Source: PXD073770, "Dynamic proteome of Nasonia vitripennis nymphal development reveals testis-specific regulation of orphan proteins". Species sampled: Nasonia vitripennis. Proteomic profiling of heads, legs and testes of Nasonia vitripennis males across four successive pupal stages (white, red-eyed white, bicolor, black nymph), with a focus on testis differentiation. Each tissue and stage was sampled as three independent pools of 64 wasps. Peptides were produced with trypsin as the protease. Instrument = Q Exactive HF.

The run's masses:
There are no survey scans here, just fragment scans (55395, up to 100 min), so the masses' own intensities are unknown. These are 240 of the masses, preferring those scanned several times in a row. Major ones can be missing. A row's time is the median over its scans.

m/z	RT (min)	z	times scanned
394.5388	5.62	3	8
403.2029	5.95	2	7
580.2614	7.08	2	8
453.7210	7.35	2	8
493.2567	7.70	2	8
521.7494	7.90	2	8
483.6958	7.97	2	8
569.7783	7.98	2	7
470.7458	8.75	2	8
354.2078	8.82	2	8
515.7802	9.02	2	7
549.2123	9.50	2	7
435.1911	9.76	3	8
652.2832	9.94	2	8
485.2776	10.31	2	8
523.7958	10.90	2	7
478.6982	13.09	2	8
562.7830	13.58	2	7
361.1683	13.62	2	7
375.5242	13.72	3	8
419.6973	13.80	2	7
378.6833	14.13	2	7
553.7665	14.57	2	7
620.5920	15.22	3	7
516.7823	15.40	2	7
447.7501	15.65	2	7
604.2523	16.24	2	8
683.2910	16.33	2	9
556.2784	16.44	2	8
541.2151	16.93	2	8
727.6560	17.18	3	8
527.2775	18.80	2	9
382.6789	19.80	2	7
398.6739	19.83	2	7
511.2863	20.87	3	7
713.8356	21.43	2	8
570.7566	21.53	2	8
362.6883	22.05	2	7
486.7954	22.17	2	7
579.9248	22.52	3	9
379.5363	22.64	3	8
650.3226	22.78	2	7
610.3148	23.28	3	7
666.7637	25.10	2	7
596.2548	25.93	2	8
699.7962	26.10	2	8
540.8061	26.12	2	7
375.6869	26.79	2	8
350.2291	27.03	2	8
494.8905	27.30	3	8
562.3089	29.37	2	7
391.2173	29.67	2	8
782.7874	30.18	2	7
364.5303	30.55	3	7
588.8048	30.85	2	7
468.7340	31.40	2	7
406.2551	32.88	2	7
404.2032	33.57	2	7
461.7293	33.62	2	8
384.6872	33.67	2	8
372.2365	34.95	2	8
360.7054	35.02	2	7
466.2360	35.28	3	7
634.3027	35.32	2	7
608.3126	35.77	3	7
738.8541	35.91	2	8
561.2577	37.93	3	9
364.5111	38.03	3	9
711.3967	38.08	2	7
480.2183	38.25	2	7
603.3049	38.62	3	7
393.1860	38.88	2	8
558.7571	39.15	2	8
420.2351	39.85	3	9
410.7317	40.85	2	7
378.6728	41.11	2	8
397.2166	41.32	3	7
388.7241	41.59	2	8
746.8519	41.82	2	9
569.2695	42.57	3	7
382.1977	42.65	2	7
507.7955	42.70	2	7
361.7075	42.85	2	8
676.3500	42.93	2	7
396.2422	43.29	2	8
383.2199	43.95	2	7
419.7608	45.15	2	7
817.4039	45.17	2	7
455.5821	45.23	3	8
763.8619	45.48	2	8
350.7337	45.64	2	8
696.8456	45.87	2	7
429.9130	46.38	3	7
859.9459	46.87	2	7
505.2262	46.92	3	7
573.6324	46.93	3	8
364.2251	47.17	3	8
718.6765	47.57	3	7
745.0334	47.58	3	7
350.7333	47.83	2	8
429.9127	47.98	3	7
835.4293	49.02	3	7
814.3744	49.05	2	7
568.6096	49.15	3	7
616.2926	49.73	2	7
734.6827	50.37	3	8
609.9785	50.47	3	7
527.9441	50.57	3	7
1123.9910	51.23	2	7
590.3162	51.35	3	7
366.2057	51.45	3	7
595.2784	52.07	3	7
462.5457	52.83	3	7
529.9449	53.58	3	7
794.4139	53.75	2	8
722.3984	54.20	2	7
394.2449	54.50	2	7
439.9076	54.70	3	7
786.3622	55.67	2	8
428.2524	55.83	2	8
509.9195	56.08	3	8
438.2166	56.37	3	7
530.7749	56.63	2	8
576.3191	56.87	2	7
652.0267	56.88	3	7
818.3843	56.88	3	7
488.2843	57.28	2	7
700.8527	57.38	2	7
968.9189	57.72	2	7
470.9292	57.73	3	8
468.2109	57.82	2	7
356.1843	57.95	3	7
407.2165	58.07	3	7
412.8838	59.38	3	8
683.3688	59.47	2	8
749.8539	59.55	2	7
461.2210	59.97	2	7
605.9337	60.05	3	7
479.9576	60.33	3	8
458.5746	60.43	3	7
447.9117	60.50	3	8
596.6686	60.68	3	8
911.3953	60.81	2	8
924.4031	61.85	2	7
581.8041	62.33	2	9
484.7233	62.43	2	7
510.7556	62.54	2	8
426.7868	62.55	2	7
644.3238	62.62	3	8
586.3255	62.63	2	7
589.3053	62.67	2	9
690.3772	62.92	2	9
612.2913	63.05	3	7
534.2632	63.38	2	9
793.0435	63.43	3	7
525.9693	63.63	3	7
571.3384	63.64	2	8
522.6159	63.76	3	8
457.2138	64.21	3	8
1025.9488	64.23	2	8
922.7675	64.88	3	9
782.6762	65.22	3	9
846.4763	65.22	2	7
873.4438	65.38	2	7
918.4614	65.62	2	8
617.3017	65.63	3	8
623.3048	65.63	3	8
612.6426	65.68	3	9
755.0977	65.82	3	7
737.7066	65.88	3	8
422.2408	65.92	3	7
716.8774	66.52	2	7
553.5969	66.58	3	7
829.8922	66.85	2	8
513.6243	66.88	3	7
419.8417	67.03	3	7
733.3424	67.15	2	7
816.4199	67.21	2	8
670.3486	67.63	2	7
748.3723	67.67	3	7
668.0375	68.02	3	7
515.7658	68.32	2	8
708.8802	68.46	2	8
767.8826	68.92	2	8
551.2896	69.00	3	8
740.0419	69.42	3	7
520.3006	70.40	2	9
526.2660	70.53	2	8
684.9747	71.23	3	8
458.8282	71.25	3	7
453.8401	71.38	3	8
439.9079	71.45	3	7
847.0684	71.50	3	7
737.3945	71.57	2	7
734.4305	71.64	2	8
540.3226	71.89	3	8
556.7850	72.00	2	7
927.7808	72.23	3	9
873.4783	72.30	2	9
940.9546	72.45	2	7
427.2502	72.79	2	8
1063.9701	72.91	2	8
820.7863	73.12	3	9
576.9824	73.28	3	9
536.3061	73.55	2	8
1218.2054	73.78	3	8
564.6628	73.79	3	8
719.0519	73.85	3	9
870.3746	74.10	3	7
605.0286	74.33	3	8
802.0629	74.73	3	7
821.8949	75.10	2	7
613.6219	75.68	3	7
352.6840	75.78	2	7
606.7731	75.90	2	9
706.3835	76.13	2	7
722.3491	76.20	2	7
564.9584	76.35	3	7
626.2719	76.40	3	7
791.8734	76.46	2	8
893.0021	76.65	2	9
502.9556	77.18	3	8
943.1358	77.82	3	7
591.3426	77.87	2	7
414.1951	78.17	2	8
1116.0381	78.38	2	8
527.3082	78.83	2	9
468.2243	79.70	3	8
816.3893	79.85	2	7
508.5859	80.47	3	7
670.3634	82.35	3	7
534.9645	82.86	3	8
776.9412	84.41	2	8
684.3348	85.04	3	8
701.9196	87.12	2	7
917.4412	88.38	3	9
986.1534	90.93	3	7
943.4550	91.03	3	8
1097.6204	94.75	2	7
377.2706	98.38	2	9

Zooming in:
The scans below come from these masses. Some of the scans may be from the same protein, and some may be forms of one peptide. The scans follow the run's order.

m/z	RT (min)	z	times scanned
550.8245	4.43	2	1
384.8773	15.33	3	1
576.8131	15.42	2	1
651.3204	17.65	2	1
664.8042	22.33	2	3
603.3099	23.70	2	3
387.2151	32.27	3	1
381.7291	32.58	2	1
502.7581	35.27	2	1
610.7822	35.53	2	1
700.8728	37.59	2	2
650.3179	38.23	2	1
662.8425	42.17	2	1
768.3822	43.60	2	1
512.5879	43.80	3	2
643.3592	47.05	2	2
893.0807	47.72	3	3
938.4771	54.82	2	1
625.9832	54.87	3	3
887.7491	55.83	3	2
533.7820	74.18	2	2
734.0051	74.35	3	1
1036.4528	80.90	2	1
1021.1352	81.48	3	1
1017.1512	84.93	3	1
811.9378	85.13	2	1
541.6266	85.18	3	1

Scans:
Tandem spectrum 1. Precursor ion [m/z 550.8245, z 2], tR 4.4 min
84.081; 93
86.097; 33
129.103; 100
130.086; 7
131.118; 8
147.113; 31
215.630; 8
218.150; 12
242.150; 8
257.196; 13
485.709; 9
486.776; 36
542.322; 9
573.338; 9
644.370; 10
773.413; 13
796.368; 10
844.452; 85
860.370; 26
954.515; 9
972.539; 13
Best candidate: KKAEAAAAAAAK (99%)
Source protein: Cysteine--tRNA ligase, cytoplasmic (100117013, A0A7M7G7S0)
Peak assignments: 84.081 [imm. K-NH3], 129.103 [y1-H2O], 130.086 [y1-NH3], 147.113 [y1], 218.150 [y2], 257.196 [b2], 486.776 [y11 2+], 573.338 [y7], 644.370 [y8], 773.413 [y9], 844.452 [y10], 972.539 [y11]

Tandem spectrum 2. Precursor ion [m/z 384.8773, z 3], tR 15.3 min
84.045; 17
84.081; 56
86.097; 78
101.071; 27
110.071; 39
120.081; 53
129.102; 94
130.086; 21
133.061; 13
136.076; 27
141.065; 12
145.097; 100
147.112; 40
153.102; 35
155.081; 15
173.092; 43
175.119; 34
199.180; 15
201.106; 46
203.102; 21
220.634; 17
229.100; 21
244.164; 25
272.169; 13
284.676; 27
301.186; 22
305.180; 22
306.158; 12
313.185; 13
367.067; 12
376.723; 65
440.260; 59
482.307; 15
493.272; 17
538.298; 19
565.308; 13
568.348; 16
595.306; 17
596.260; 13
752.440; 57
Best candidate: TAPMPSKPAPR (99%)
Source protein: Microtubule-associated protein RP/EB family member 1 (100116194, A0A7M7HB47)
Peak assignments: 84.081 [imm. K-NH3], 145.097 [a2], 155.081 [b2-H2O], 173.092 [b2], 175.119 [y1], 220.634 [y4 2+], 272.169 [y2], 313.185 [internal PSK], 376.723 [y7 2+], 440.260 [y4], 752.440 [y7]

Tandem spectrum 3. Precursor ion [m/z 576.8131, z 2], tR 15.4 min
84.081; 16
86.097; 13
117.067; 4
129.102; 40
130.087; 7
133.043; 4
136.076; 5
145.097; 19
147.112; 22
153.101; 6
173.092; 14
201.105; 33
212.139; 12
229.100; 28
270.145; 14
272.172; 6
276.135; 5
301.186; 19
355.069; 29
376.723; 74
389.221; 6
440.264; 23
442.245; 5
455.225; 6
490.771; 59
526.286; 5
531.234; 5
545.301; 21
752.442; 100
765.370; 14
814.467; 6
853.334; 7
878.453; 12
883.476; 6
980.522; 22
The same neutral mass as scan 2, at another charge and at about the same time. The peaks in common include scan 2's b2, y2, y4, y7 and y7 2+.
Best candidate: TAPMPSKPAPR (99%)
Source protein: Microtubule-associated protein RP/EB family member 1 (100116194, A0A7M7HB47)
Peak assignments: 84.081 [imm. K-NH3], 145.097 [a2], 173.092 [b2], 201.105 [internal PM-CO], 229.100 [internal PM], 270.145 [b3], 272.172 [y2], 376.723 [y7 2+], 440.264 [y4], 442.245 [y8 2+], 490.771 [y9 2+], 526.286 [y10 2+], 752.442 [y7], 883.476 [y8]

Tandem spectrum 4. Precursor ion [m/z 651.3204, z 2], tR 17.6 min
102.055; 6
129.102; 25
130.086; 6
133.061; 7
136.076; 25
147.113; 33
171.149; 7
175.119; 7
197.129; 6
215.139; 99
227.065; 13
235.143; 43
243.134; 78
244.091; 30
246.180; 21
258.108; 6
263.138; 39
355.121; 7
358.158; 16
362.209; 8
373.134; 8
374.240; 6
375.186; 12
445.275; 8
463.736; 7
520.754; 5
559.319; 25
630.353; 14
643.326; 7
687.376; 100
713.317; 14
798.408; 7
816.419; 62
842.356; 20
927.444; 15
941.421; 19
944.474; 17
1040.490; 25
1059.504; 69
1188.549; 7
Best candidate: LEDQEGANAQVK (99%)
Source protein: Cysteine--tRNA ligase, cytoplasmic (100117013, A0A7M7G7S0)
Peak assignments: 102.055 [imm. E], 129.102 [y1-H2O], 130.086 [y1-NH3], 147.113 [y1], 215.139 [a2], 243.134 [b2], 244.091 [internal DQ], 246.180 [y2], 258.108 [internal QE], 355.121 [internal EDQ-H2O], 358.158 [b3], 373.134 [internal EDQ], 374.240 [y3], 445.275 [y4], 463.736 [y9-H2O 2+], 559.319 [y5], 630.353 [y6], 687.376 [y7], 798.408 [y8-H2O], 816.419 [y8], 927.444 [y9-NH3], 944.474 [y9], 1059.504 [y10], 1188.549 [y11]

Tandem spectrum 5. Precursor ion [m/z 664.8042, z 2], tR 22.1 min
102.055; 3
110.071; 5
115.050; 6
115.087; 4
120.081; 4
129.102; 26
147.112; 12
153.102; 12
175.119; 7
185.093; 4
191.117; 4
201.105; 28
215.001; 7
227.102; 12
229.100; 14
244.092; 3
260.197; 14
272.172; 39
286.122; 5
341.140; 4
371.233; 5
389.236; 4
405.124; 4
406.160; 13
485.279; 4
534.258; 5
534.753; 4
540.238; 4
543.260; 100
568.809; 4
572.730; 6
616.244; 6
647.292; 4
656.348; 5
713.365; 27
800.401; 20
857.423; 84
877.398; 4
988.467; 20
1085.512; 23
Best candidate: GGEPMGSGGNNVPR (99%)
Source protein: Microtubule-associated protein RP/EB family member 1 (100116194, A0A7M7HB47)
Peak assignments: 102.055 [imm. E], 115.050 [b2], 175.119 [y1], 201.105 [internal PM-CO], 227.102 [internal EP], 229.100 [internal PM], 244.092 [b3], 272.172 [y2], 286.122 [internal PMG], 341.140 [b4], 371.233 [y3], 485.279 [y4], 534.258 [y11-H2O 2+], 534.753 [y11-NH3 2+], 543.260 [y11 2+], 616.244 [b7], 656.348 [y6], 713.365 [y7], 800.401 [y8], 857.423 [y9], 988.467 [y10], 1085.512 [y11]

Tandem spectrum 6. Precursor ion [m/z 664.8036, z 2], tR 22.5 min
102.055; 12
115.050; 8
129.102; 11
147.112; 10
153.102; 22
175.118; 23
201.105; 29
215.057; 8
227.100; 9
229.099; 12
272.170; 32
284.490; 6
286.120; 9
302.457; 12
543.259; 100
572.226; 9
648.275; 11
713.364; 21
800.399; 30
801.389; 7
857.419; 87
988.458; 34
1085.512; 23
Same precursor as scan 5 and at about the same time. Shared peaks include scan 5's y1, y2, y7, y8, y9, y10, y11 and y11 2+.
Best candidate: GGEPMGSGGNNVPR (99%)
Source protein: Microtubule-associated protein RP/EB family member 1 (100116194, A0A7M7HB47)
Peak assignments: 102.055 [imm. E], 115.050 [b2], 175.118 [y1], 201.105 [internal PM-CO], 227.100 [internal EP], 229.099 [internal PM], 272.170 [y2], 286.120 [internal PMG], 543.259 [y11 2+], 713.364 [y7], 800.399 [y8], 857.419 [y9], 988.458 [y10], 1085.512 [y11]

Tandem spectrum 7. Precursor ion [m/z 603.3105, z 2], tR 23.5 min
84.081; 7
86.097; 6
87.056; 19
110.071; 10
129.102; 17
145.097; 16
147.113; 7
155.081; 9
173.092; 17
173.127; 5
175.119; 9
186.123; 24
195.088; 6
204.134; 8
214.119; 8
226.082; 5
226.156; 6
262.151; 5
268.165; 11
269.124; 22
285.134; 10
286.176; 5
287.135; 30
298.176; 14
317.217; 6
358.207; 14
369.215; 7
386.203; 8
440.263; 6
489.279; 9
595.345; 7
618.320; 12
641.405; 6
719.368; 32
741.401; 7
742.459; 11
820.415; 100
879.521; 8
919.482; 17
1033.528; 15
Best candidate: ATNVTTENLSR (99%)
Source protein: Microtubule-associated protein RP/EB family member 1 (100116194, A0A7M7HB47)
Peak assignments: 86.097 [imm. L/I], 87.056 [imm. N], 145.097 [a2], 155.081 [b2-H2O], 173.092 [b2], 175.119 [y1], 186.123 [internal NV-CO], 214.119 [internal NV], 262.151 [y2], 269.124 [b3-H2O], 287.135 [b3], 358.207 [y3-NH3], 386.203 [b4], 489.279 [y4], 618.320 [y5], 719.368 [y6], 820.415 [y7], 919.482 [y8], 1033.528 [y9]

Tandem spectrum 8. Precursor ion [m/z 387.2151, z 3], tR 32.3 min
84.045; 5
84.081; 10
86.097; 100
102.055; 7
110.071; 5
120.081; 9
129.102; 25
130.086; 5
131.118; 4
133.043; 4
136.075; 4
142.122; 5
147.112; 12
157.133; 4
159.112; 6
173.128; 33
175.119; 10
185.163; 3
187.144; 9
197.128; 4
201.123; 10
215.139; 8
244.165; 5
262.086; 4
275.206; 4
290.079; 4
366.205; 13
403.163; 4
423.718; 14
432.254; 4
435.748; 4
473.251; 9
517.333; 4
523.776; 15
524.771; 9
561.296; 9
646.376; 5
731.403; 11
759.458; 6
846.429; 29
Best candidate: ITVDGLEKER (99%)
Source protein: Microtubule-associated protein RP/EB family member 1 (100116194, A0A7M7HB47)
Peak assignments: 84.045 [imm. E-H2O], 84.081 [imm. K-NH3], 86.097 [imm. L/I], 102.055 [imm. E], 173.128 [internal TV-CO], 175.119 [y1], 187.144 [a2], 197.128 [b2-H2O], 201.123 [internal TV], 215.139 [b2], 366.205 [y6 2+], 423.718 [y7 2+], 432.254 [y3], 473.251 [y8 2+], 523.776 [y9 2+], 561.296 [y4], 731.403 [y6], 846.429 [y7]

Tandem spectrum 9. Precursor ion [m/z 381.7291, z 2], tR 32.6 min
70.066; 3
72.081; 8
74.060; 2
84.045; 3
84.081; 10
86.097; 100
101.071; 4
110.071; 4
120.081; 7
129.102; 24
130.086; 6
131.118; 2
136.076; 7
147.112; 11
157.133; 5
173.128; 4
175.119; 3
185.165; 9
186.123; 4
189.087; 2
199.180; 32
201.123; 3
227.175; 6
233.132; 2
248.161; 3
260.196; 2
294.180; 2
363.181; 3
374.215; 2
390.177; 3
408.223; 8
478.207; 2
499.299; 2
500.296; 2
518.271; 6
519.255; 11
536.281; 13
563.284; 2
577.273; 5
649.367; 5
Best candidate: LLQGGFK (99%)
Source protein: Microtubule-associated protein RP/EB family member 1 (100116194, A0A7M7HB47)
Peak assignments: 84.045 [imm. Q-NH3], 84.081 [imm. K-NH3], 86.097 [imm. L/I], 101.071 [imm. Q], 120.081 [imm. F], 129.102 [y1-H2O], 130.086 [y1-NH3], 147.112 [y1], 199.180 [a2], 227.175 [b2], 294.180 [y2], 390.177 [internal QGGF], 408.223 [y4], 519.255 [y5-NH3], 536.281 [y5], 649.367 [y6]

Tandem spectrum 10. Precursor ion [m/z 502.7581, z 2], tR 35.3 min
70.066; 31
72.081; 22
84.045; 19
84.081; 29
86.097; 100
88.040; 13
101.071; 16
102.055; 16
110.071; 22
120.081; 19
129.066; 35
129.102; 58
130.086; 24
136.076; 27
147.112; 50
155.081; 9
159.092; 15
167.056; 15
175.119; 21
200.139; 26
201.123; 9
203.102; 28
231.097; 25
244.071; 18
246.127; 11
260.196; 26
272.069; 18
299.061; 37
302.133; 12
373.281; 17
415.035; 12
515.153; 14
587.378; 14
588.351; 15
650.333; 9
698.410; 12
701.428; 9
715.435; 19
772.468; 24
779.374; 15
Best candidate: EC[Carbamidomethyl]QDVLLK (99%)
Source protein: Cysteine--tRNA ligase, cytoplasmic (100117013, A0A7M7G7S0)
Peak assignments: 72.081 [imm. V], 84.045 [imm. E-H2O], 84.081 [imm. K-NH3], 86.097 [imm. L/I], 88.040 [imm. D], 101.071 [imm. Q], 102.055 [a1], 129.102 [y1-H2O], 130.086 [y1-NH3], 147.112 [y1], 260.196 [y2], 272.069 [b2-H2O], 373.281 [y3], 515.153 [b4-H2O], 587.378 [y5], 698.410 [y6-NH3], 715.435 [y6]

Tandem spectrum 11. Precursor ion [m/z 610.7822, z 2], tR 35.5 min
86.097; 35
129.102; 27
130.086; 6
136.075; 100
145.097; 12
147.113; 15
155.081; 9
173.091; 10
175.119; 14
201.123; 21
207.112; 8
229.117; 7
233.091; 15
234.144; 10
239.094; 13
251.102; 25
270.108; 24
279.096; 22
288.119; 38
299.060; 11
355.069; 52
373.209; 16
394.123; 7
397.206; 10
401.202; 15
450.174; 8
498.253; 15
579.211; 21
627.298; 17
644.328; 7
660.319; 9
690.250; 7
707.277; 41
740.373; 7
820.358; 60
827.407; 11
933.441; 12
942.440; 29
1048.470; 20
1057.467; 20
Best candidate: ATDILQEC[Carbamidomethyl]DR (99%)
Source protein: Cysteine--tRNA ligase, cytoplasmic (100117013, A0A7M7G7S0)
Peak assignments: 86.097 [imm. L/I], 145.097 [a2], 155.081 [b2-H2O], 173.091 [b2], 175.119 [y1], 201.123 [internal DI-CO], 229.117 [internal DI], 270.108 [b3-H2O], 288.119 [b3], 373.209 [a4], 401.202 [b4], 450.174 [y3], 579.211 [y4], 690.250 [y5-NH3], 707.277 [y5], 820.358 [y6], 933.441 [y7], 1048.470 [y8]
Probably mixed in: YDDSIETYSK, charge 2, m/z 610.77; its peaks: 147.113 [y1], 234.144 [y2], 279.096 [b2], 394.123 [b3], 397.206 [y3], 498.253 [y4], 627.298 [y5], 827.407 [y7], 942.440 [y8], 1057.467 [y9]

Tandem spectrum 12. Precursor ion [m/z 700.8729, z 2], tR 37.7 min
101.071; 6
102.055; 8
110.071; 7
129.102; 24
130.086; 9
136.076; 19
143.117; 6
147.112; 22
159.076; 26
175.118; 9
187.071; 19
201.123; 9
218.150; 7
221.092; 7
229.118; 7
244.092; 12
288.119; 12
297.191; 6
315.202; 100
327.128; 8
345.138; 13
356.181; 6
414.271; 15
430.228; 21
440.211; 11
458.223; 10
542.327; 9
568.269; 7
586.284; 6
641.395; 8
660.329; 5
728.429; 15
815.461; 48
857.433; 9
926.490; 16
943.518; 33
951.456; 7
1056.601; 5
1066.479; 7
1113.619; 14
Best candidate: TGEGLQSSVQVPAK (99%)
Source protein: Microtubule-associated protein RP/EB family member 1 (100116194, A0A7M7HB47)
Peak assignments: 101.071 [imm. Q], 102.055 [imm. E], 129.102 [y1-H2O], 130.086 [y1-NH3], 147.112 [y1], 159.076 [b2], 187.071 [internal GE], 201.123 [y2-NH3], 218.150 [y2], 244.092 [internal GEG], 288.119 [b3], 297.191 [y3-H2O], 315.202 [y3], 327.128 [b4-H2O], 345.138 [b4], 414.271 [y4], 430.228 [a5], 440.211 [b5-H2O], 458.223 [b5], 542.327 [y5], 568.269 [b6-H2O], 586.284 [b6], 641.395 [y6], 728.429 [y7], 815.461 [y8], 926.490 [y9-NH3], 943.518 [y9], 1056.601 [y10], 1113.619 [y11]

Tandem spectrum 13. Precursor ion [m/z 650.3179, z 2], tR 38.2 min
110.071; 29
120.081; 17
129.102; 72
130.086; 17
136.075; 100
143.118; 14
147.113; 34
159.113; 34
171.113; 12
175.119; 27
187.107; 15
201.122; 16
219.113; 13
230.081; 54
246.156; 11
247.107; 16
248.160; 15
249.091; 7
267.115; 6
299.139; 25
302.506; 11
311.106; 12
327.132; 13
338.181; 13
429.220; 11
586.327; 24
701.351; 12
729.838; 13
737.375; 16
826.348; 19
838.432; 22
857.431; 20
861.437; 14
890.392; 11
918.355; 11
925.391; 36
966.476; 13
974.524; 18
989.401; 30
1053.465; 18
Best candidate: SVM[Oxidation]QTFENTVK (99%)
Source protein: Cysteine--tRNA ligase, cytoplasmic (100117013, A0A7M7G7S0)
Peak assignments: 120.081 [imm. F], 129.102 [y1-H2O], 130.086 [y1-NH3], 147.113 [y1], 159.113 [a2], 187.107 [b2], 737.375 [y6], 838.432 [y7], 966.476 [y8]

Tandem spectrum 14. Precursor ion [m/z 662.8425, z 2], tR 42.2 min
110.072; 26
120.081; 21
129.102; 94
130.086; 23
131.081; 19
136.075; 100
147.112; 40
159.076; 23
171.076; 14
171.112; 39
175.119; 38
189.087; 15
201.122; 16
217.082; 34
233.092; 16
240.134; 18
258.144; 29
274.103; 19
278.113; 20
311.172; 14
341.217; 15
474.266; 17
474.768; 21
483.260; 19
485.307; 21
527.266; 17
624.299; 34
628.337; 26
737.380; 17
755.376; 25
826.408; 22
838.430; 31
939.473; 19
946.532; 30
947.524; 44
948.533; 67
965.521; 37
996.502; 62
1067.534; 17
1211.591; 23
Best candidate: IGSAGTTINTFDK (99%)
Source protein: Cysteine--tRNA ligase, cytoplasmic (100117013, A0A7M7G7S0)
Peak assignments: 120.081 [imm. F], 129.102 [y1-H2O], 130.086 [y1-NH3], 147.112 [y1], 171.112 [b2], 240.134 [b3-H2O], 258.144 [b3], 311.172 [b4-H2O], 624.299 [y5], 737.380 [y6], 838.430 [y7], 939.473 [y8], 996.502 [y9], 1067.534 [y10], 1211.591 [y12]

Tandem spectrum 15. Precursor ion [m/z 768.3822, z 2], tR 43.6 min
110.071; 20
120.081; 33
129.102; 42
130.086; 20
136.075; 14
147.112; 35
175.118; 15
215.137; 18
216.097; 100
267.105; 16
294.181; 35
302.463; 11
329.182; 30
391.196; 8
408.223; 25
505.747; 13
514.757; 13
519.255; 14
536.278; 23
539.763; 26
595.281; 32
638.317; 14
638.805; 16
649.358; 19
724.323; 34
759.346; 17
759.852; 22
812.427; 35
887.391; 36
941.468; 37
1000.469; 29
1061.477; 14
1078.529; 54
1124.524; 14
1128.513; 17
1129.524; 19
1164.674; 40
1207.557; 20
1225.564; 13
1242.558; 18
Best candidate: TNLEHEYIQNFK (90%)
Source protein: Microtubule-associated protein RP/EB family member 1 (100116194, A0A7M7HB47)
Peak assignments: 110.071 [imm. H], 120.081 [imm. F], 129.102 [y1-H2O], 130.086 [y1-NH3], 136.075 [imm. Y], 147.112 [y1], 216.097 [b2], 267.105 [internal EH], 294.181 [y2], 329.182 [b3], 391.196 [y3-NH3], 408.223 [y3], 519.255 [y4-NH3], 536.278 [y4], 539.763 [y8 2+], 595.281 [b5], 649.358 [y5], 724.323 [b6], 759.852 [precursor-NH3 2+], 812.427 [y6], 887.391 [b7], 941.468 [y7], 1000.469 [b8], 1078.529 [y8], 1128.513 [b9], 1129.524 [b9 M+1], 1207.557 [y9], 1242.558 [b10]

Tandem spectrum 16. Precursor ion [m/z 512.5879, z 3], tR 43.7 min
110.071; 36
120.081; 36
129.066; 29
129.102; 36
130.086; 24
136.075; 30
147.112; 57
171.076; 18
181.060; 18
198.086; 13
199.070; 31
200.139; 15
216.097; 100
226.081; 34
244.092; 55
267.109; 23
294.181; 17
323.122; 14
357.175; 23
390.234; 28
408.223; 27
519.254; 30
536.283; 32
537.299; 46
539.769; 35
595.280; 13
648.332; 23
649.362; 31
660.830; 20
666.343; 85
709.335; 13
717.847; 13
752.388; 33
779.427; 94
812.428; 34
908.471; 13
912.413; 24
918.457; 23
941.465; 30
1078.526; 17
The same neutral mass as scan 15, in a different charge state and at about the same time. The peaks in common include scan 15's y2, y3, y4, y5, y6, y7, y8 and y8 2+.
Best candidate: TNLEHEYIQNFK (99%)
Source protein: Microtubule-associated protein RP/EB family member 1 (100116194, A0A7M7HB47)
Peak assignments: 110.071 [imm. H], 120.081 [imm. F], 129.102 [y1-H2O], 130.086 [y1-NH3], 136.075 [imm. Y], 147.112 [y1], 198.086 [b2-H2O], 199.070 [b2-NH3], 216.097 [b2], 267.109 [internal EH], 294.181 [y2], 408.223 [y3], 519.254 [y4-NH3], 536.283 [y4], 539.769 [y8 2+], 595.280 [b5], 649.362 [y5], 660.830 [y10 2+], 709.335 [y11-NH3 2+], 717.847 [y11 2+], 812.428 [y6], 941.465 [y7], 1078.526 [y8]
Probably mixed in: NELEFSGVK, charge 2, m/z 511.76; its peaks: 244.092 [b2], 357.175 [b3], 390.234 [y4], 537.299 [y5], 666.343 [y6], 779.427 [y7], 908.471 [y8]

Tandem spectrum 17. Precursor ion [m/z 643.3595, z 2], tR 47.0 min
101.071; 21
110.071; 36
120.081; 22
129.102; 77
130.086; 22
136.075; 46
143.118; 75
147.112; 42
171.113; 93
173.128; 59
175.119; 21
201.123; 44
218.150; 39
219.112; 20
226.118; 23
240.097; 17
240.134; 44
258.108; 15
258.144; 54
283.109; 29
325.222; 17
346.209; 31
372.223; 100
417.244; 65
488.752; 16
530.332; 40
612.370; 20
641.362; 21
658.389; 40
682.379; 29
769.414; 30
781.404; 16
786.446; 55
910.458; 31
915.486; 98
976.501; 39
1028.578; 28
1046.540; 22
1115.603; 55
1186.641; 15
Best candidate: VASLEQQLAQAK (99%)
Source protein: Tropomyosin (A0A7M7QYG9)
Peak assignments: 101.071 [imm. Q], 129.102 [y1-H2O], 130.086 [y1-NH3], 143.118 [a2], 147.112 [y1], 171.113 [b2], 201.123 [y2-NH3], 218.150 [y2], 240.097 [internal EQ-H2O], 240.134 [b3-H2O], 258.108 [internal EQ], 258.144 [b3], 346.209 [y3], 417.244 [y4], 530.332 [y5], 641.362 [y6-NH3], 658.389 [y6], 769.414 [y7-NH3], 786.446 [y7], 915.486 [y8], 1028.578 [y9], 1115.603 [y10], 1186.641 [y11]

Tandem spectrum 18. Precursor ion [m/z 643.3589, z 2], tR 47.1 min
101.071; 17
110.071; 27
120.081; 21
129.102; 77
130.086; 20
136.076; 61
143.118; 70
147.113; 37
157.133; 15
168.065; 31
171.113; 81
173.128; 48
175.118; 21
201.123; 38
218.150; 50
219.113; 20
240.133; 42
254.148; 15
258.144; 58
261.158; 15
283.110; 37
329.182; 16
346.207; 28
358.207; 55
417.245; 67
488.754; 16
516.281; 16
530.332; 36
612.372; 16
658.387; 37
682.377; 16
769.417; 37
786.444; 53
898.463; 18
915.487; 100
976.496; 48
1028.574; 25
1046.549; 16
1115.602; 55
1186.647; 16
The same precursor as scan 17 and at about the same time. The peaks in common include scan 17's y4, y5, y6, y7, y8, y9, y10 and y11.
Best candidate: VASLEQQLAQAK (99%)
Source protein: Tropomyosin (A0A7M7QYG9)
Peak assignments: 101.071 [imm. Q], 129.102 [y1-H2O], 130.086 [y1-NH3], 143.118 [a2], 147.113 [y1], 171.113 [b2], 201.123 [y2-NH3], 218.150 [y2], 240.133 [b3-H2O], 258.144 [b3], 329.182 [y3-NH3], 346.207 [y3], 417.245 [y4], 530.332 [y5], 658.387 [y6], 769.417 [y7-NH3], 786.444 [y7], 898.463 [y8-NH3], 915.487 [y8], 1028.574 [y9], 1115.602 [y10], 1186.647 [y11]

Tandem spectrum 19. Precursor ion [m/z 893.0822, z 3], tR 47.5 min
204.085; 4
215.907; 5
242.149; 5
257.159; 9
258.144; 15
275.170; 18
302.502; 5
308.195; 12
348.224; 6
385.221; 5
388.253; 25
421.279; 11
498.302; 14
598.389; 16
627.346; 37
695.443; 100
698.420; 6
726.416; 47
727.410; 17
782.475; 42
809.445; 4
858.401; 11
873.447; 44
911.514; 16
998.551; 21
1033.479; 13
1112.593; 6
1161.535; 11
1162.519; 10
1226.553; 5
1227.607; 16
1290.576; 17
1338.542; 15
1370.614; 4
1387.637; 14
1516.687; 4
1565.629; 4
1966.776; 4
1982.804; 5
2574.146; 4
Best candidate: LRDIEVM[Oxidation]C[Carbamidomethyl]QEC[Carbamidomethyl]DNSESPPIIQK (99%)
Source protein: Microtubule-associated protein RP/EB family member 1 (100116194, A0A7M7HB47)
Peak assignments: 242.149 [internal IQ], 257.159 [y2-H2O], 258.144 [y2-NH3], 275.170 [y2], 308.195 [internal PPI], 348.224 [y6 2+], 385.221 [b3], 388.253 [y3], 421.279 [internal PPII], 498.302 [b4], 598.389 [y5], 627.346 [b5], 695.443 [y6], 698.420 [a6], 726.416 [b6], 782.475 [y7], 809.445 [b7-CH4SO], 873.447 [b7], 911.514 [y8], 998.551 [y9], 1033.479 [b8], 1112.593 [y10], 1161.535 [b9], 1227.607 [y11], 1290.576 [b10], 1370.614 [y12-NH3], 1387.637 [y12], 1516.687 [y13], 1565.629 [b12], 1982.804 [b16]

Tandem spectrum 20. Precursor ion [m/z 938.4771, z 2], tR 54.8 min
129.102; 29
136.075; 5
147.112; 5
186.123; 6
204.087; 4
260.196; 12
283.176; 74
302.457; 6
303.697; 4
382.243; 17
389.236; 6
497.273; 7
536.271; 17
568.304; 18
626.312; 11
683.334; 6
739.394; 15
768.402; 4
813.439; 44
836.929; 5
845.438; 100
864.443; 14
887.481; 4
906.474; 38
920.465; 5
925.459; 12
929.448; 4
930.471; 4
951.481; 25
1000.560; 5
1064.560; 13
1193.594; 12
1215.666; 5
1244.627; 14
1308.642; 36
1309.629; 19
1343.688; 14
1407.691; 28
Best candidate: GEPGKVDELSSQIM[Oxidation]ELK (90%)
Source protein: Microtubule-associated protein RP/EB family member 1 (100116194, A0A7M7HB47)
Peak assignments: 129.102 [y1-H2O], 147.112 [y1], 186.123 [internal GK], 260.196 [y2], 283.176 [internal PGK], 382.243 [internal PGKV], 389.236 [y3], 497.273 [internal PGKVD], 536.271 [y4], 568.304 [b6], 626.312 [internal PGKVDE], 683.334 [b7], 768.402 [y13 2+], 813.439 [y15-CH4SO 2+], 836.929 [y15-NH3 2+], 845.438 [y15 2+], 864.443 [y7], 887.481 [y8-CH4SO], 906.474 [precursor-CH4SO 2+], 925.459 [b9], 929.448 [precursor-H2O 2+], 951.481 [y8], 1000.560 [y9-CH4SO], 1064.560 [y9], 1193.594 [y10], 1244.627 [y11-CH4SO], 1308.642 [y11], 1407.691 [y12]

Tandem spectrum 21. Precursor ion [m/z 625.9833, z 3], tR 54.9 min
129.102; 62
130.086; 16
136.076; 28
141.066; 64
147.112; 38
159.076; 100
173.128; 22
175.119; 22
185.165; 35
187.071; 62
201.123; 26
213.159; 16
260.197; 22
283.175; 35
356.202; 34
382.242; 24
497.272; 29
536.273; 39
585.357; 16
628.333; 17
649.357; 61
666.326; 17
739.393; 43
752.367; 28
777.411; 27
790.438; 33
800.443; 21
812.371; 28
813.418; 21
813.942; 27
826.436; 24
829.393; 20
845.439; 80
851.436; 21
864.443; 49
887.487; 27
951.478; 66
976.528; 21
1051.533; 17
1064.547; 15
The same neutral mass as scan 20, at another charge and at about the same time. Recurring here: scan 20's y1, y2, y4, y7, y8 and y15 2+.
Best candidate: GEPGKVDELSSQIM[Oxidation]ELK (99%)
Source protein: Microtubule-associated protein RP/EB family member 1 (100116194, A0A7M7HB47)
Peak assignments: 129.102 [y1-H2O], 130.086 [y1-NH3], 147.112 [y1], 159.076 [a2], 173.128 [internal LS-CO], 187.071 [b2], 201.123 [internal LS], 260.197 [y2], 283.175 [internal PGK], 382.242 [internal PGKV], 497.272 [internal PGKVD], 536.273 [y4], 585.357 [y5-CH4SO], 649.357 [y5], 777.411 [y6], 800.443 [y7-CH4SO], 812.371 [b8], 845.439 [y15 2+], 864.443 [y7], 887.487 [y8-CH4SO], 951.478 [y8]

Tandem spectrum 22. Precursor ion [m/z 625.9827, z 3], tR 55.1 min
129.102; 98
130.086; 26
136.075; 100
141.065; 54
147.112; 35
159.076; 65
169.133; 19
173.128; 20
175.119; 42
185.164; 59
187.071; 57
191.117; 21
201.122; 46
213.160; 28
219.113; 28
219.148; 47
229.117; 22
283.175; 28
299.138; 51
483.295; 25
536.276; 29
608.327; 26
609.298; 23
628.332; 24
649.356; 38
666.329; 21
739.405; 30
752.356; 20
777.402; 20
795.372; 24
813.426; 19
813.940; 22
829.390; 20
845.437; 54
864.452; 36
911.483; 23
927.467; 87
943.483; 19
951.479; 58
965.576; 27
Same precursor as scan 21 and at about the same time. The peaks in common include that scan's b2, y1, y4, y5, y7, y8 and y15 2+.
Best candidate: GEPGKVDELSSQIM[Oxidation]ELK (90%)
Source protein: Microtubule-associated protein RP/EB family member 1 (100116194, A0A7M7HB47)
Peak assignments: 129.102 [y1-H2O], 130.086 [y1-NH3], 147.112 [y1], 159.076 [a2], 187.071 [b2], 283.175 [internal PGK], 536.276 [y4], 649.356 [y5], 845.437 [y15 2+], 864.452 [y7], 951.479 [y8]

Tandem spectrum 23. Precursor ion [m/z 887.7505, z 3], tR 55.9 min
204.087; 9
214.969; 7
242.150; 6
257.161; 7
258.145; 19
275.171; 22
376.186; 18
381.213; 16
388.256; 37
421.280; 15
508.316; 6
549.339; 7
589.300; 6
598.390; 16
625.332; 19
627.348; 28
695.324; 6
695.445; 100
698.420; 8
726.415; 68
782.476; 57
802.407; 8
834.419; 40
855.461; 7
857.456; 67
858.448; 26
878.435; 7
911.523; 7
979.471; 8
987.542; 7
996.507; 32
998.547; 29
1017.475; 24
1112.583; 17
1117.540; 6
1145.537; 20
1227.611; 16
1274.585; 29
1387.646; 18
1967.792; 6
Relative to scan 19, the neutral mass is about 16.00 Da lighter. Recurring here: scan 19's y5, y6, y7, y8, y9, y10, y11 and y12. Shifted by that mass: that scan's b7 to 857.456, b8 to 1017.475, b9 to 1145.537, b10 to 1274.585.
Best candidate: LRDIEVMC[Carbamidomethyl]QEC[Carbamidomethyl]DNSESPPIIQK (99%)
Source protein: Microtubule-associated protein RP/EB family member 1 (100116194, A0A7M7HB47)
Peak assignments: 242.150 [internal IQ], 257.161 [y2-H2O], 258.145 [y2-NH3], 275.171 [y2], 388.256 [y3], 421.280 [internal PPII], 549.339 [internal PPIIQ], 598.390 [y5], 627.348 [b5], 695.445 [y6], 698.420 [a6], 726.415 [b6], 782.476 [y7], 857.456 [b7], 911.523 [y8], 998.547 [y9], 1017.475 [b8], 1112.583 [y10], 1117.540 [a9], 1145.537 [b9], 1227.611 [y11], 1274.585 [b10], 1387.646 [y12]

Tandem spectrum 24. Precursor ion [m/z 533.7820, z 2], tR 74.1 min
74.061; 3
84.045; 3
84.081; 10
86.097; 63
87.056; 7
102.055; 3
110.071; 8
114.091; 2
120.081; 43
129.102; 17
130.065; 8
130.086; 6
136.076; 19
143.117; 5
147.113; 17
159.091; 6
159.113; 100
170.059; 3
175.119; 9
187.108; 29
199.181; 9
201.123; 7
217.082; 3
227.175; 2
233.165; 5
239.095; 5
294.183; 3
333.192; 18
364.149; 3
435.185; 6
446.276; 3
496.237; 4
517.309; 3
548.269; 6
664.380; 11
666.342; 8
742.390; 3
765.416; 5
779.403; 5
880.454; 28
Best candidate: SVTDFALWK (99%)
Source protein: Cysteine--tRNA ligase, cytoplasmic (100117013, A0A7M7G7S0)
Peak assignments: 74.061 [imm. T], 84.081 [imm. K-NH3], 86.097 [imm. L/I], 120.081 [imm. F], 129.102 [y1-H2O], 130.086 [y1-NH3], 147.113 [y1], 159.091 [imm. W], 159.113 [a2], 187.108 [b2], 201.123 [internal VT], 217.082 [internal TD], 333.192 [y2], 364.149 [internal TDF], 435.185 [internal TDFA], 446.276 [y3], 517.309 [y4], 664.380 [y5], 779.403 [y6], 880.454 [y7]

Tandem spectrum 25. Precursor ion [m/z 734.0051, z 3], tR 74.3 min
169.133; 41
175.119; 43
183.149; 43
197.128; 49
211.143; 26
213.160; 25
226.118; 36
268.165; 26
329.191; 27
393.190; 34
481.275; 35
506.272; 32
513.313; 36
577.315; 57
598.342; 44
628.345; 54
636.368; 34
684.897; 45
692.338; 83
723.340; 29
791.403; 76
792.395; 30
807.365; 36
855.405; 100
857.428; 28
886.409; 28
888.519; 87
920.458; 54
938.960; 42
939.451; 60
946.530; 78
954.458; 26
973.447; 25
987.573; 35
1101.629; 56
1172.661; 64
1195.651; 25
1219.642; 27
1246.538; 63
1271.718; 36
Best candidate: KFFDANYSGTDVYDALAM[Oxidation]R (99%)
Source protein: Microtubule-associated protein RP/EB family member 1 (100116194, A0A7M7HB47)
Peak assignments: 175.119 [y1], 329.191 [y3-CH4SO], 393.190 [y3], 506.272 [y4], 513.313 [y5-CH4SO], 577.315 [y5], 628.345 [y6-CH4SO], 692.338 [y6], 723.340 [b6], 791.403 [y7-CH4SO], 855.405 [y7], 886.409 [b7], 954.458 [y8], 973.447 [b8], 1246.538 [b11]

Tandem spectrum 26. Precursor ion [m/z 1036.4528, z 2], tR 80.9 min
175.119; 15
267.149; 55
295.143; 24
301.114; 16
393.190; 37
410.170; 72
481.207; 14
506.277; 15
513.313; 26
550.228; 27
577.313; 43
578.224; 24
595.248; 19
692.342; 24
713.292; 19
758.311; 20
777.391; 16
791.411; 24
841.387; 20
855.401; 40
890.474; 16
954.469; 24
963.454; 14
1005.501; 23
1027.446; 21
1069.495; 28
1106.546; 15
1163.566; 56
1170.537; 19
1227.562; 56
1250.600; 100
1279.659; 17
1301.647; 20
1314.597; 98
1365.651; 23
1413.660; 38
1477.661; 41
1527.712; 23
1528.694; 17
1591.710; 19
Against scan 25, the neutral mass is about 128.10 Da lighter. The peaks in common include scan 25's y1, y3, y4, y5, y6, y7 and y8. Shifted by that mass: that scan's b6 to 595.248 (b5 here), b7 to 758.311 (b6 here).
Best candidate: FFDANYSGTDVYDALAM[Oxidation]R (99%)
Source protein: Microtubule-associated protein RP/EB family member 1 (100116194, A0A7M7HB47)
Peak assignments: 175.119 [y1], 267.149 [a2], 295.143 [b2], 301.114 [internal DAN], 393.190 [y3], 410.170 [b3], 481.207 [b4], 506.277 [y4], 513.313 [y5-CH4SO], 577.313 [y5], 578.224 [b5-NH3], 595.248 [b5], 692.342 [y6], 758.311 [b6], 855.401 [y7], 890.474 [y8-CH4SO], 954.469 [y8], 1005.501 [y9-CH4SO], 1027.446 [precursor-H2O 2+], 1069.495 [y9], 1106.546 [y10-CH4SO], 1163.566 [y11-CH4SO], 1170.537 [y10], 1227.562 [y11], 1250.600 [y12-CH4SO], 1314.597 [y12], 1413.660 [y13-CH4SO], 1477.661 [y13], 1527.712 [y14-CH4SO], 1591.710 [y14]

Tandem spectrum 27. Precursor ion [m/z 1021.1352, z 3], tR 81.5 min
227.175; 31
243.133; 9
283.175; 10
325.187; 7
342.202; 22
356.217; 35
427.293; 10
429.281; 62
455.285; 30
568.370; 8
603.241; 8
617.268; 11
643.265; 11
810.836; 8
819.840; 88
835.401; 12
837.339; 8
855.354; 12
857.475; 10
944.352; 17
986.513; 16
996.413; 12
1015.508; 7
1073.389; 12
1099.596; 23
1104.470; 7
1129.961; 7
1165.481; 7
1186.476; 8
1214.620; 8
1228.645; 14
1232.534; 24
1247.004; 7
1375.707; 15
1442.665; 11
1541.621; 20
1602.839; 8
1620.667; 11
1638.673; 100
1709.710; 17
Best candidate: ILEVLYATEDGFAPPEEIEGEDHEDDK with an M+1 precursor (99%)
Source protein: Microtubule-associated protein RP/EB family member 1 (100116194, A0A7M7HB47)
Peak assignments: 227.175 [b2], 243.133 [internal LE], 342.202 [internal LEV], 356.217 [b3], 427.293 [a4], 455.285 [b4], 568.370 [b5], 643.265 [y5], 810.836 [y14-H2O 2+], 819.840 [y14 2+], 855.354 [y15 2+], 944.352 [y8], 1073.389 [y9], 1129.961 [y20 2+], 1165.481 [y21 2+], 1186.476 [y10], 1247.004 [y22 2+], 1541.621 [y13], 1620.667 [y14-H2O], 1638.673 [y14], 1709.710 [y15]

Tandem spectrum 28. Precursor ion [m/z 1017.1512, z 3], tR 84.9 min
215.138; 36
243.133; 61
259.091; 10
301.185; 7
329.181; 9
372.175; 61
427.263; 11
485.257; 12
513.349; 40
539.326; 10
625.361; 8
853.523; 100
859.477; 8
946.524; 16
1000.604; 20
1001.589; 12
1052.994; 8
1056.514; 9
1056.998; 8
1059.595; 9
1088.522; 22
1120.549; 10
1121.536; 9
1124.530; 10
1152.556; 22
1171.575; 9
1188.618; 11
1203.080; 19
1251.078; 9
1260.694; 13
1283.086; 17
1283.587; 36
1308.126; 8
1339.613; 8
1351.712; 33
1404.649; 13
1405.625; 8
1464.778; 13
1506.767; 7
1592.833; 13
Best candidate: IEELC[Carbamidomethyl]TGAAYC[Carbamidomethyl]QFMDM[Oxidation]LFPGSVPLKR (85%); IEELC[Carbamidomethyl]TGAAYC[Carbamidomethyl]QFM[Oxidation]DMLFPGSVPLKR (5%)
Source protein: Microtubule-associated protein RP/EB family member 1 (100116194, A0A7M7HB47)
Peak assignments under the best match: 215.138 [a2], 243.133 [b2], 259.091 [internal EE], 372.175 [b3], 427.263 [y8 2+], 485.257 [b4], 513.349 [y4], 853.523 [y8], 1000.604 [y9], 1052.994 [y17 2+], 1056.514 [y18-CH4SO 2+], 1088.522 [y18 2+], 1120.549 [y20-CH4SO 2+], 1152.556 [y20 2+], 1203.080 [y21 2+], 1260.694 [y11], 1283.086 [y22 2+], 1283.587 [y22 2+ M+1], 1339.613 [y23 2+], 1506.767 [y13]
Probably mixed in: GTGLIQIYELSSGEINLVK, charge 2, m/z 1017.56; its peaks: 329.181 [b4], 1059.595 [y10], 1351.712 [y12], 1464.778 [y13]

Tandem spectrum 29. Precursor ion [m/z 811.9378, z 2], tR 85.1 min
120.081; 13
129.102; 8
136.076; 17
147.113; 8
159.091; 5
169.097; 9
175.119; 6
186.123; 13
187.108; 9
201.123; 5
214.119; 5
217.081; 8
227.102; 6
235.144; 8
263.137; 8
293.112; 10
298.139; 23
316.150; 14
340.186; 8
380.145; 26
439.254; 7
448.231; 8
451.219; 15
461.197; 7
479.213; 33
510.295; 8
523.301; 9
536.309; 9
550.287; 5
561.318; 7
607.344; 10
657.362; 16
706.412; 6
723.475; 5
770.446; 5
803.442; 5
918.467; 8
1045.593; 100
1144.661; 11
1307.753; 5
Best candidate: VSEYVPEIVAFIEK (99%)
Source protein: Cysteine--tRNA ligase, cytoplasmic (100117013, A0A7M7G7S0)
Peak assignments: 120.081 [imm. F], 129.102 [y1-H2O], 136.076 [imm. Y], 147.113 [y1], 169.097 [b2-H2O], 187.108 [b2], 217.081 [internal SE], 227.102 [internal PE], 235.144 [internal YV-CO], 263.137 [internal YV], 293.112 [internal EY], 298.139 [b3-H2O], 316.150 [b3], 340.186 [internal PEI], 380.145 [internal SEY], 439.254 [internal VPEI], 451.219 [a4], 479.213 [b4], 510.295 [internal PEIVA], 523.301 [y9 2+], 536.309 [y4], 607.344 [y5], 657.362 [internal PEIVAF], 706.412 [y6], 1045.593 [y9], 1144.661 [y10]

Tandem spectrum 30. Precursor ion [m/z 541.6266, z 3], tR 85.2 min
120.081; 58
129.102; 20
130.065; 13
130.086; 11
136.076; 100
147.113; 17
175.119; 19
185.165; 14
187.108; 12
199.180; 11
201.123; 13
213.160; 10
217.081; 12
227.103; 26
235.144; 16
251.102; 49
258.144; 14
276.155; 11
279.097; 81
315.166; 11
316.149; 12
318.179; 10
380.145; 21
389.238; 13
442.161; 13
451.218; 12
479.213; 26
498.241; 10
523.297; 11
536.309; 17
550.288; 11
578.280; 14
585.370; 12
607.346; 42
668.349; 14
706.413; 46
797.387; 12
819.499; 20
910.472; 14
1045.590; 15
Same neutral mass as scan 29, at another charge and at about the same time. Shared peaks include scan 29's b3, b4, y1, y4, y5, y6, y9 and y9 2+.
Best candidate: VSEYVPEIVAFIEK (99%)
Source protein: Cysteine--tRNA ligase, cytoplasmic (100117013, A0A7M7G7S0)
Peak assignments: 120.081 [imm. F], 129.102 [y1-H2O], 130.086 [y1-NH3], 136.076 [imm. Y], 147.113 [y1], 185.165 [internal IV-CO], 187.108 [b2], 213.160 [internal IV], 217.081 [internal SE], 227.103 [internal PE], 258.144 [y2-H2O], 276.155 [y2], 316.149 [b3], 318.179 [internal VAF], 380.145 [internal SEY], 389.238 [y3], 451.218 [a4], 479.213 [b4], 523.297 [y9 2+], 536.309 [y4], 550.288 [a5], 578.280 [b5], 607.346 [y5], 706.413 [y6], 819.499 [y7], 1045.590 [y9]
Probably mixed in: NSLVALLLEGIHADR, charge 3, m/z 540.97; its peaks: 175.119 [y1], 315.166 [b3], 498.241 [y4], 668.349 [y6], 797.387 [y7], 910.472 [y8]

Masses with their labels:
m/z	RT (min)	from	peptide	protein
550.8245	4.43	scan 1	KKAEAAAAAAAK	Cysteine--tRNA ligase, cytoplasmic (A0A7M7G7S0)
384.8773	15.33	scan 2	TAPMPSKPAPR	Microtubule-associated protein RP/EB family member 1 (A0A7M7HB47)
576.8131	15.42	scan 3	TAPMPSKPAPR	Microtubule-associated protein RP/EB family member 1 (A0A7M7HB47)
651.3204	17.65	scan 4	LEDQEGANAQVK	Cysteine--tRNA ligase, cytoplasmic (A0A7M7G7S0)
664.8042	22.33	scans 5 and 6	GGEPMGSGGNNVPR	Microtubule-associated protein RP/EB family member 1 (A0A7M7HB47)
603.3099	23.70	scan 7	ATNVTTENLSR	Microtubule-associated protein RP/EB family member 1 (A0A7M7HB47)
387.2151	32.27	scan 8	ITVDGLEKER	Microtubule-associated protein RP/EB family member 1 (A0A7M7HB47)
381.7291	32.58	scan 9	LLQGGFK	Microtubule-associated protein RP/EB family member 1 (A0A7M7HB47)
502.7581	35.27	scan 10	EC[Carbamidomethyl]QDVLLK	Cysteine--tRNA ligase, cytoplasmic (A0A7M7G7S0)
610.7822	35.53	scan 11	ATDILQEC[Carbamidomethyl]DR	Cysteine--tRNA ligase, cytoplasmic (A0A7M7G7S0)
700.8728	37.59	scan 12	TGEGLQSSVQVPAK	Microtubule-associated protein RP/EB family member 1 (A0A7M7HB47)
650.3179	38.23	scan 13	SVM[Oxidation]QTFENTVK	Cysteine--tRNA ligase, cytoplasmic (A0A7M7G7S0)
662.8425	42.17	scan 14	IGSAGTTINTFDK	Cysteine--tRNA ligase, cytoplasmic (A0A7M7G7S0)
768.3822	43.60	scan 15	TNLEHEYIQNFK	Microtubule-associated protein RP/EB family member 1 (A0A7M7HB47)
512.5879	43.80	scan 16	TNLEHEYIQNFK	Microtubule-associated protein RP/EB family member 1 (A0A7M7HB47)
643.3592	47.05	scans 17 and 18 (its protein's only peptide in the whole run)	VASLEQQLAQAK	Tropomyosin (A0A7M7QYG9) (rests on one peptide)
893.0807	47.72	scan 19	LRDIEVM[Oxidation]C[Carbamidomethyl]QEC[Carbamidomethyl]DNSESPPIIQK	Microtubule-associated protein RP/EB family member 1 (A0A7M7HB47)
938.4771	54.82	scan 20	GEPGKVDELSSQIM[Oxidation]ELK	Microtubule-associated protein RP/EB family member 1 (A0A7M7HB47)
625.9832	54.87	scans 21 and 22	GEPGKVDELSSQIM[Oxidation]ELK	Microtubule-associated protein RP/EB family member 1 (A0A7M7HB47)
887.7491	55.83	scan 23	LRDIEVMC[Carbamidomethyl]QEC[Carbamidomethyl]DNSESPPIIQK	Microtubule-associated protein RP/EB family member 1 (A0A7M7HB47)
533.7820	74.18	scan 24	SVTDFALWK	Cysteine--tRNA ligase, cytoplasmic (A0A7M7G7S0)
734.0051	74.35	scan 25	KFFDANYSGTDVYDALAM[Oxidation]R	Microtubule-associated protein RP/EB family member 1 (A0A7M7HB47)
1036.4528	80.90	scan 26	FFDANYSGTDVYDALAM[Oxidation]R	Microtubule-associated protein RP/EB family member 1 (A0A7M7HB47)
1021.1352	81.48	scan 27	ILEVLYATEDGFAPPEEIEGEDHEDDK with an M+1 precursor	Microtubule-associated protein RP/EB family member 1 (A0A7M7HB47)
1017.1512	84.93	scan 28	IEELC[Carbamidomethyl]TGAAYC[Carbamidomethyl]QFMDM[Oxidation]LFPGSVPLKR (site uncertain)	Microtubule-associated protein RP/EB family member 1 (A0A7M7HB47)
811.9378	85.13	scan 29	VSEYVPEIVAFIEK	Cysteine--tRNA ligase, cytoplasmic (A0A7M7G7S0)
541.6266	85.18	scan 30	VSEYVPEIVAFIEK	Cysteine--tRNA ligase, cytoplasmic (A0A7M7G7S0)

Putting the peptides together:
- Scans 1, 4, 10, 11, 13, 14, 24, 29 and 30: 8 peptides of Cysteine--tRNA ligase, cytoplasmic (100117013, A0A7M7G7S0). These scans cover residues 122-132, 171-178, 231-244, 306-314, 463-475, 596-605, 618-629 and 657-668 of its 735 residues.
- Scans 2, 3, 5, 6, 7, 8, 9, 12, 15, 16, 19, 20, 21, 22, 23, 25, 26, 27 and 28: 13 peptides of Microtubule-associated protein RP/EB family member 1 (100116194, A0A7M7HB47). These scans cover residues 7-17, 35-60, 65-83, 113-145, 153-177, 202-228 and 235-283 of its 284 residues.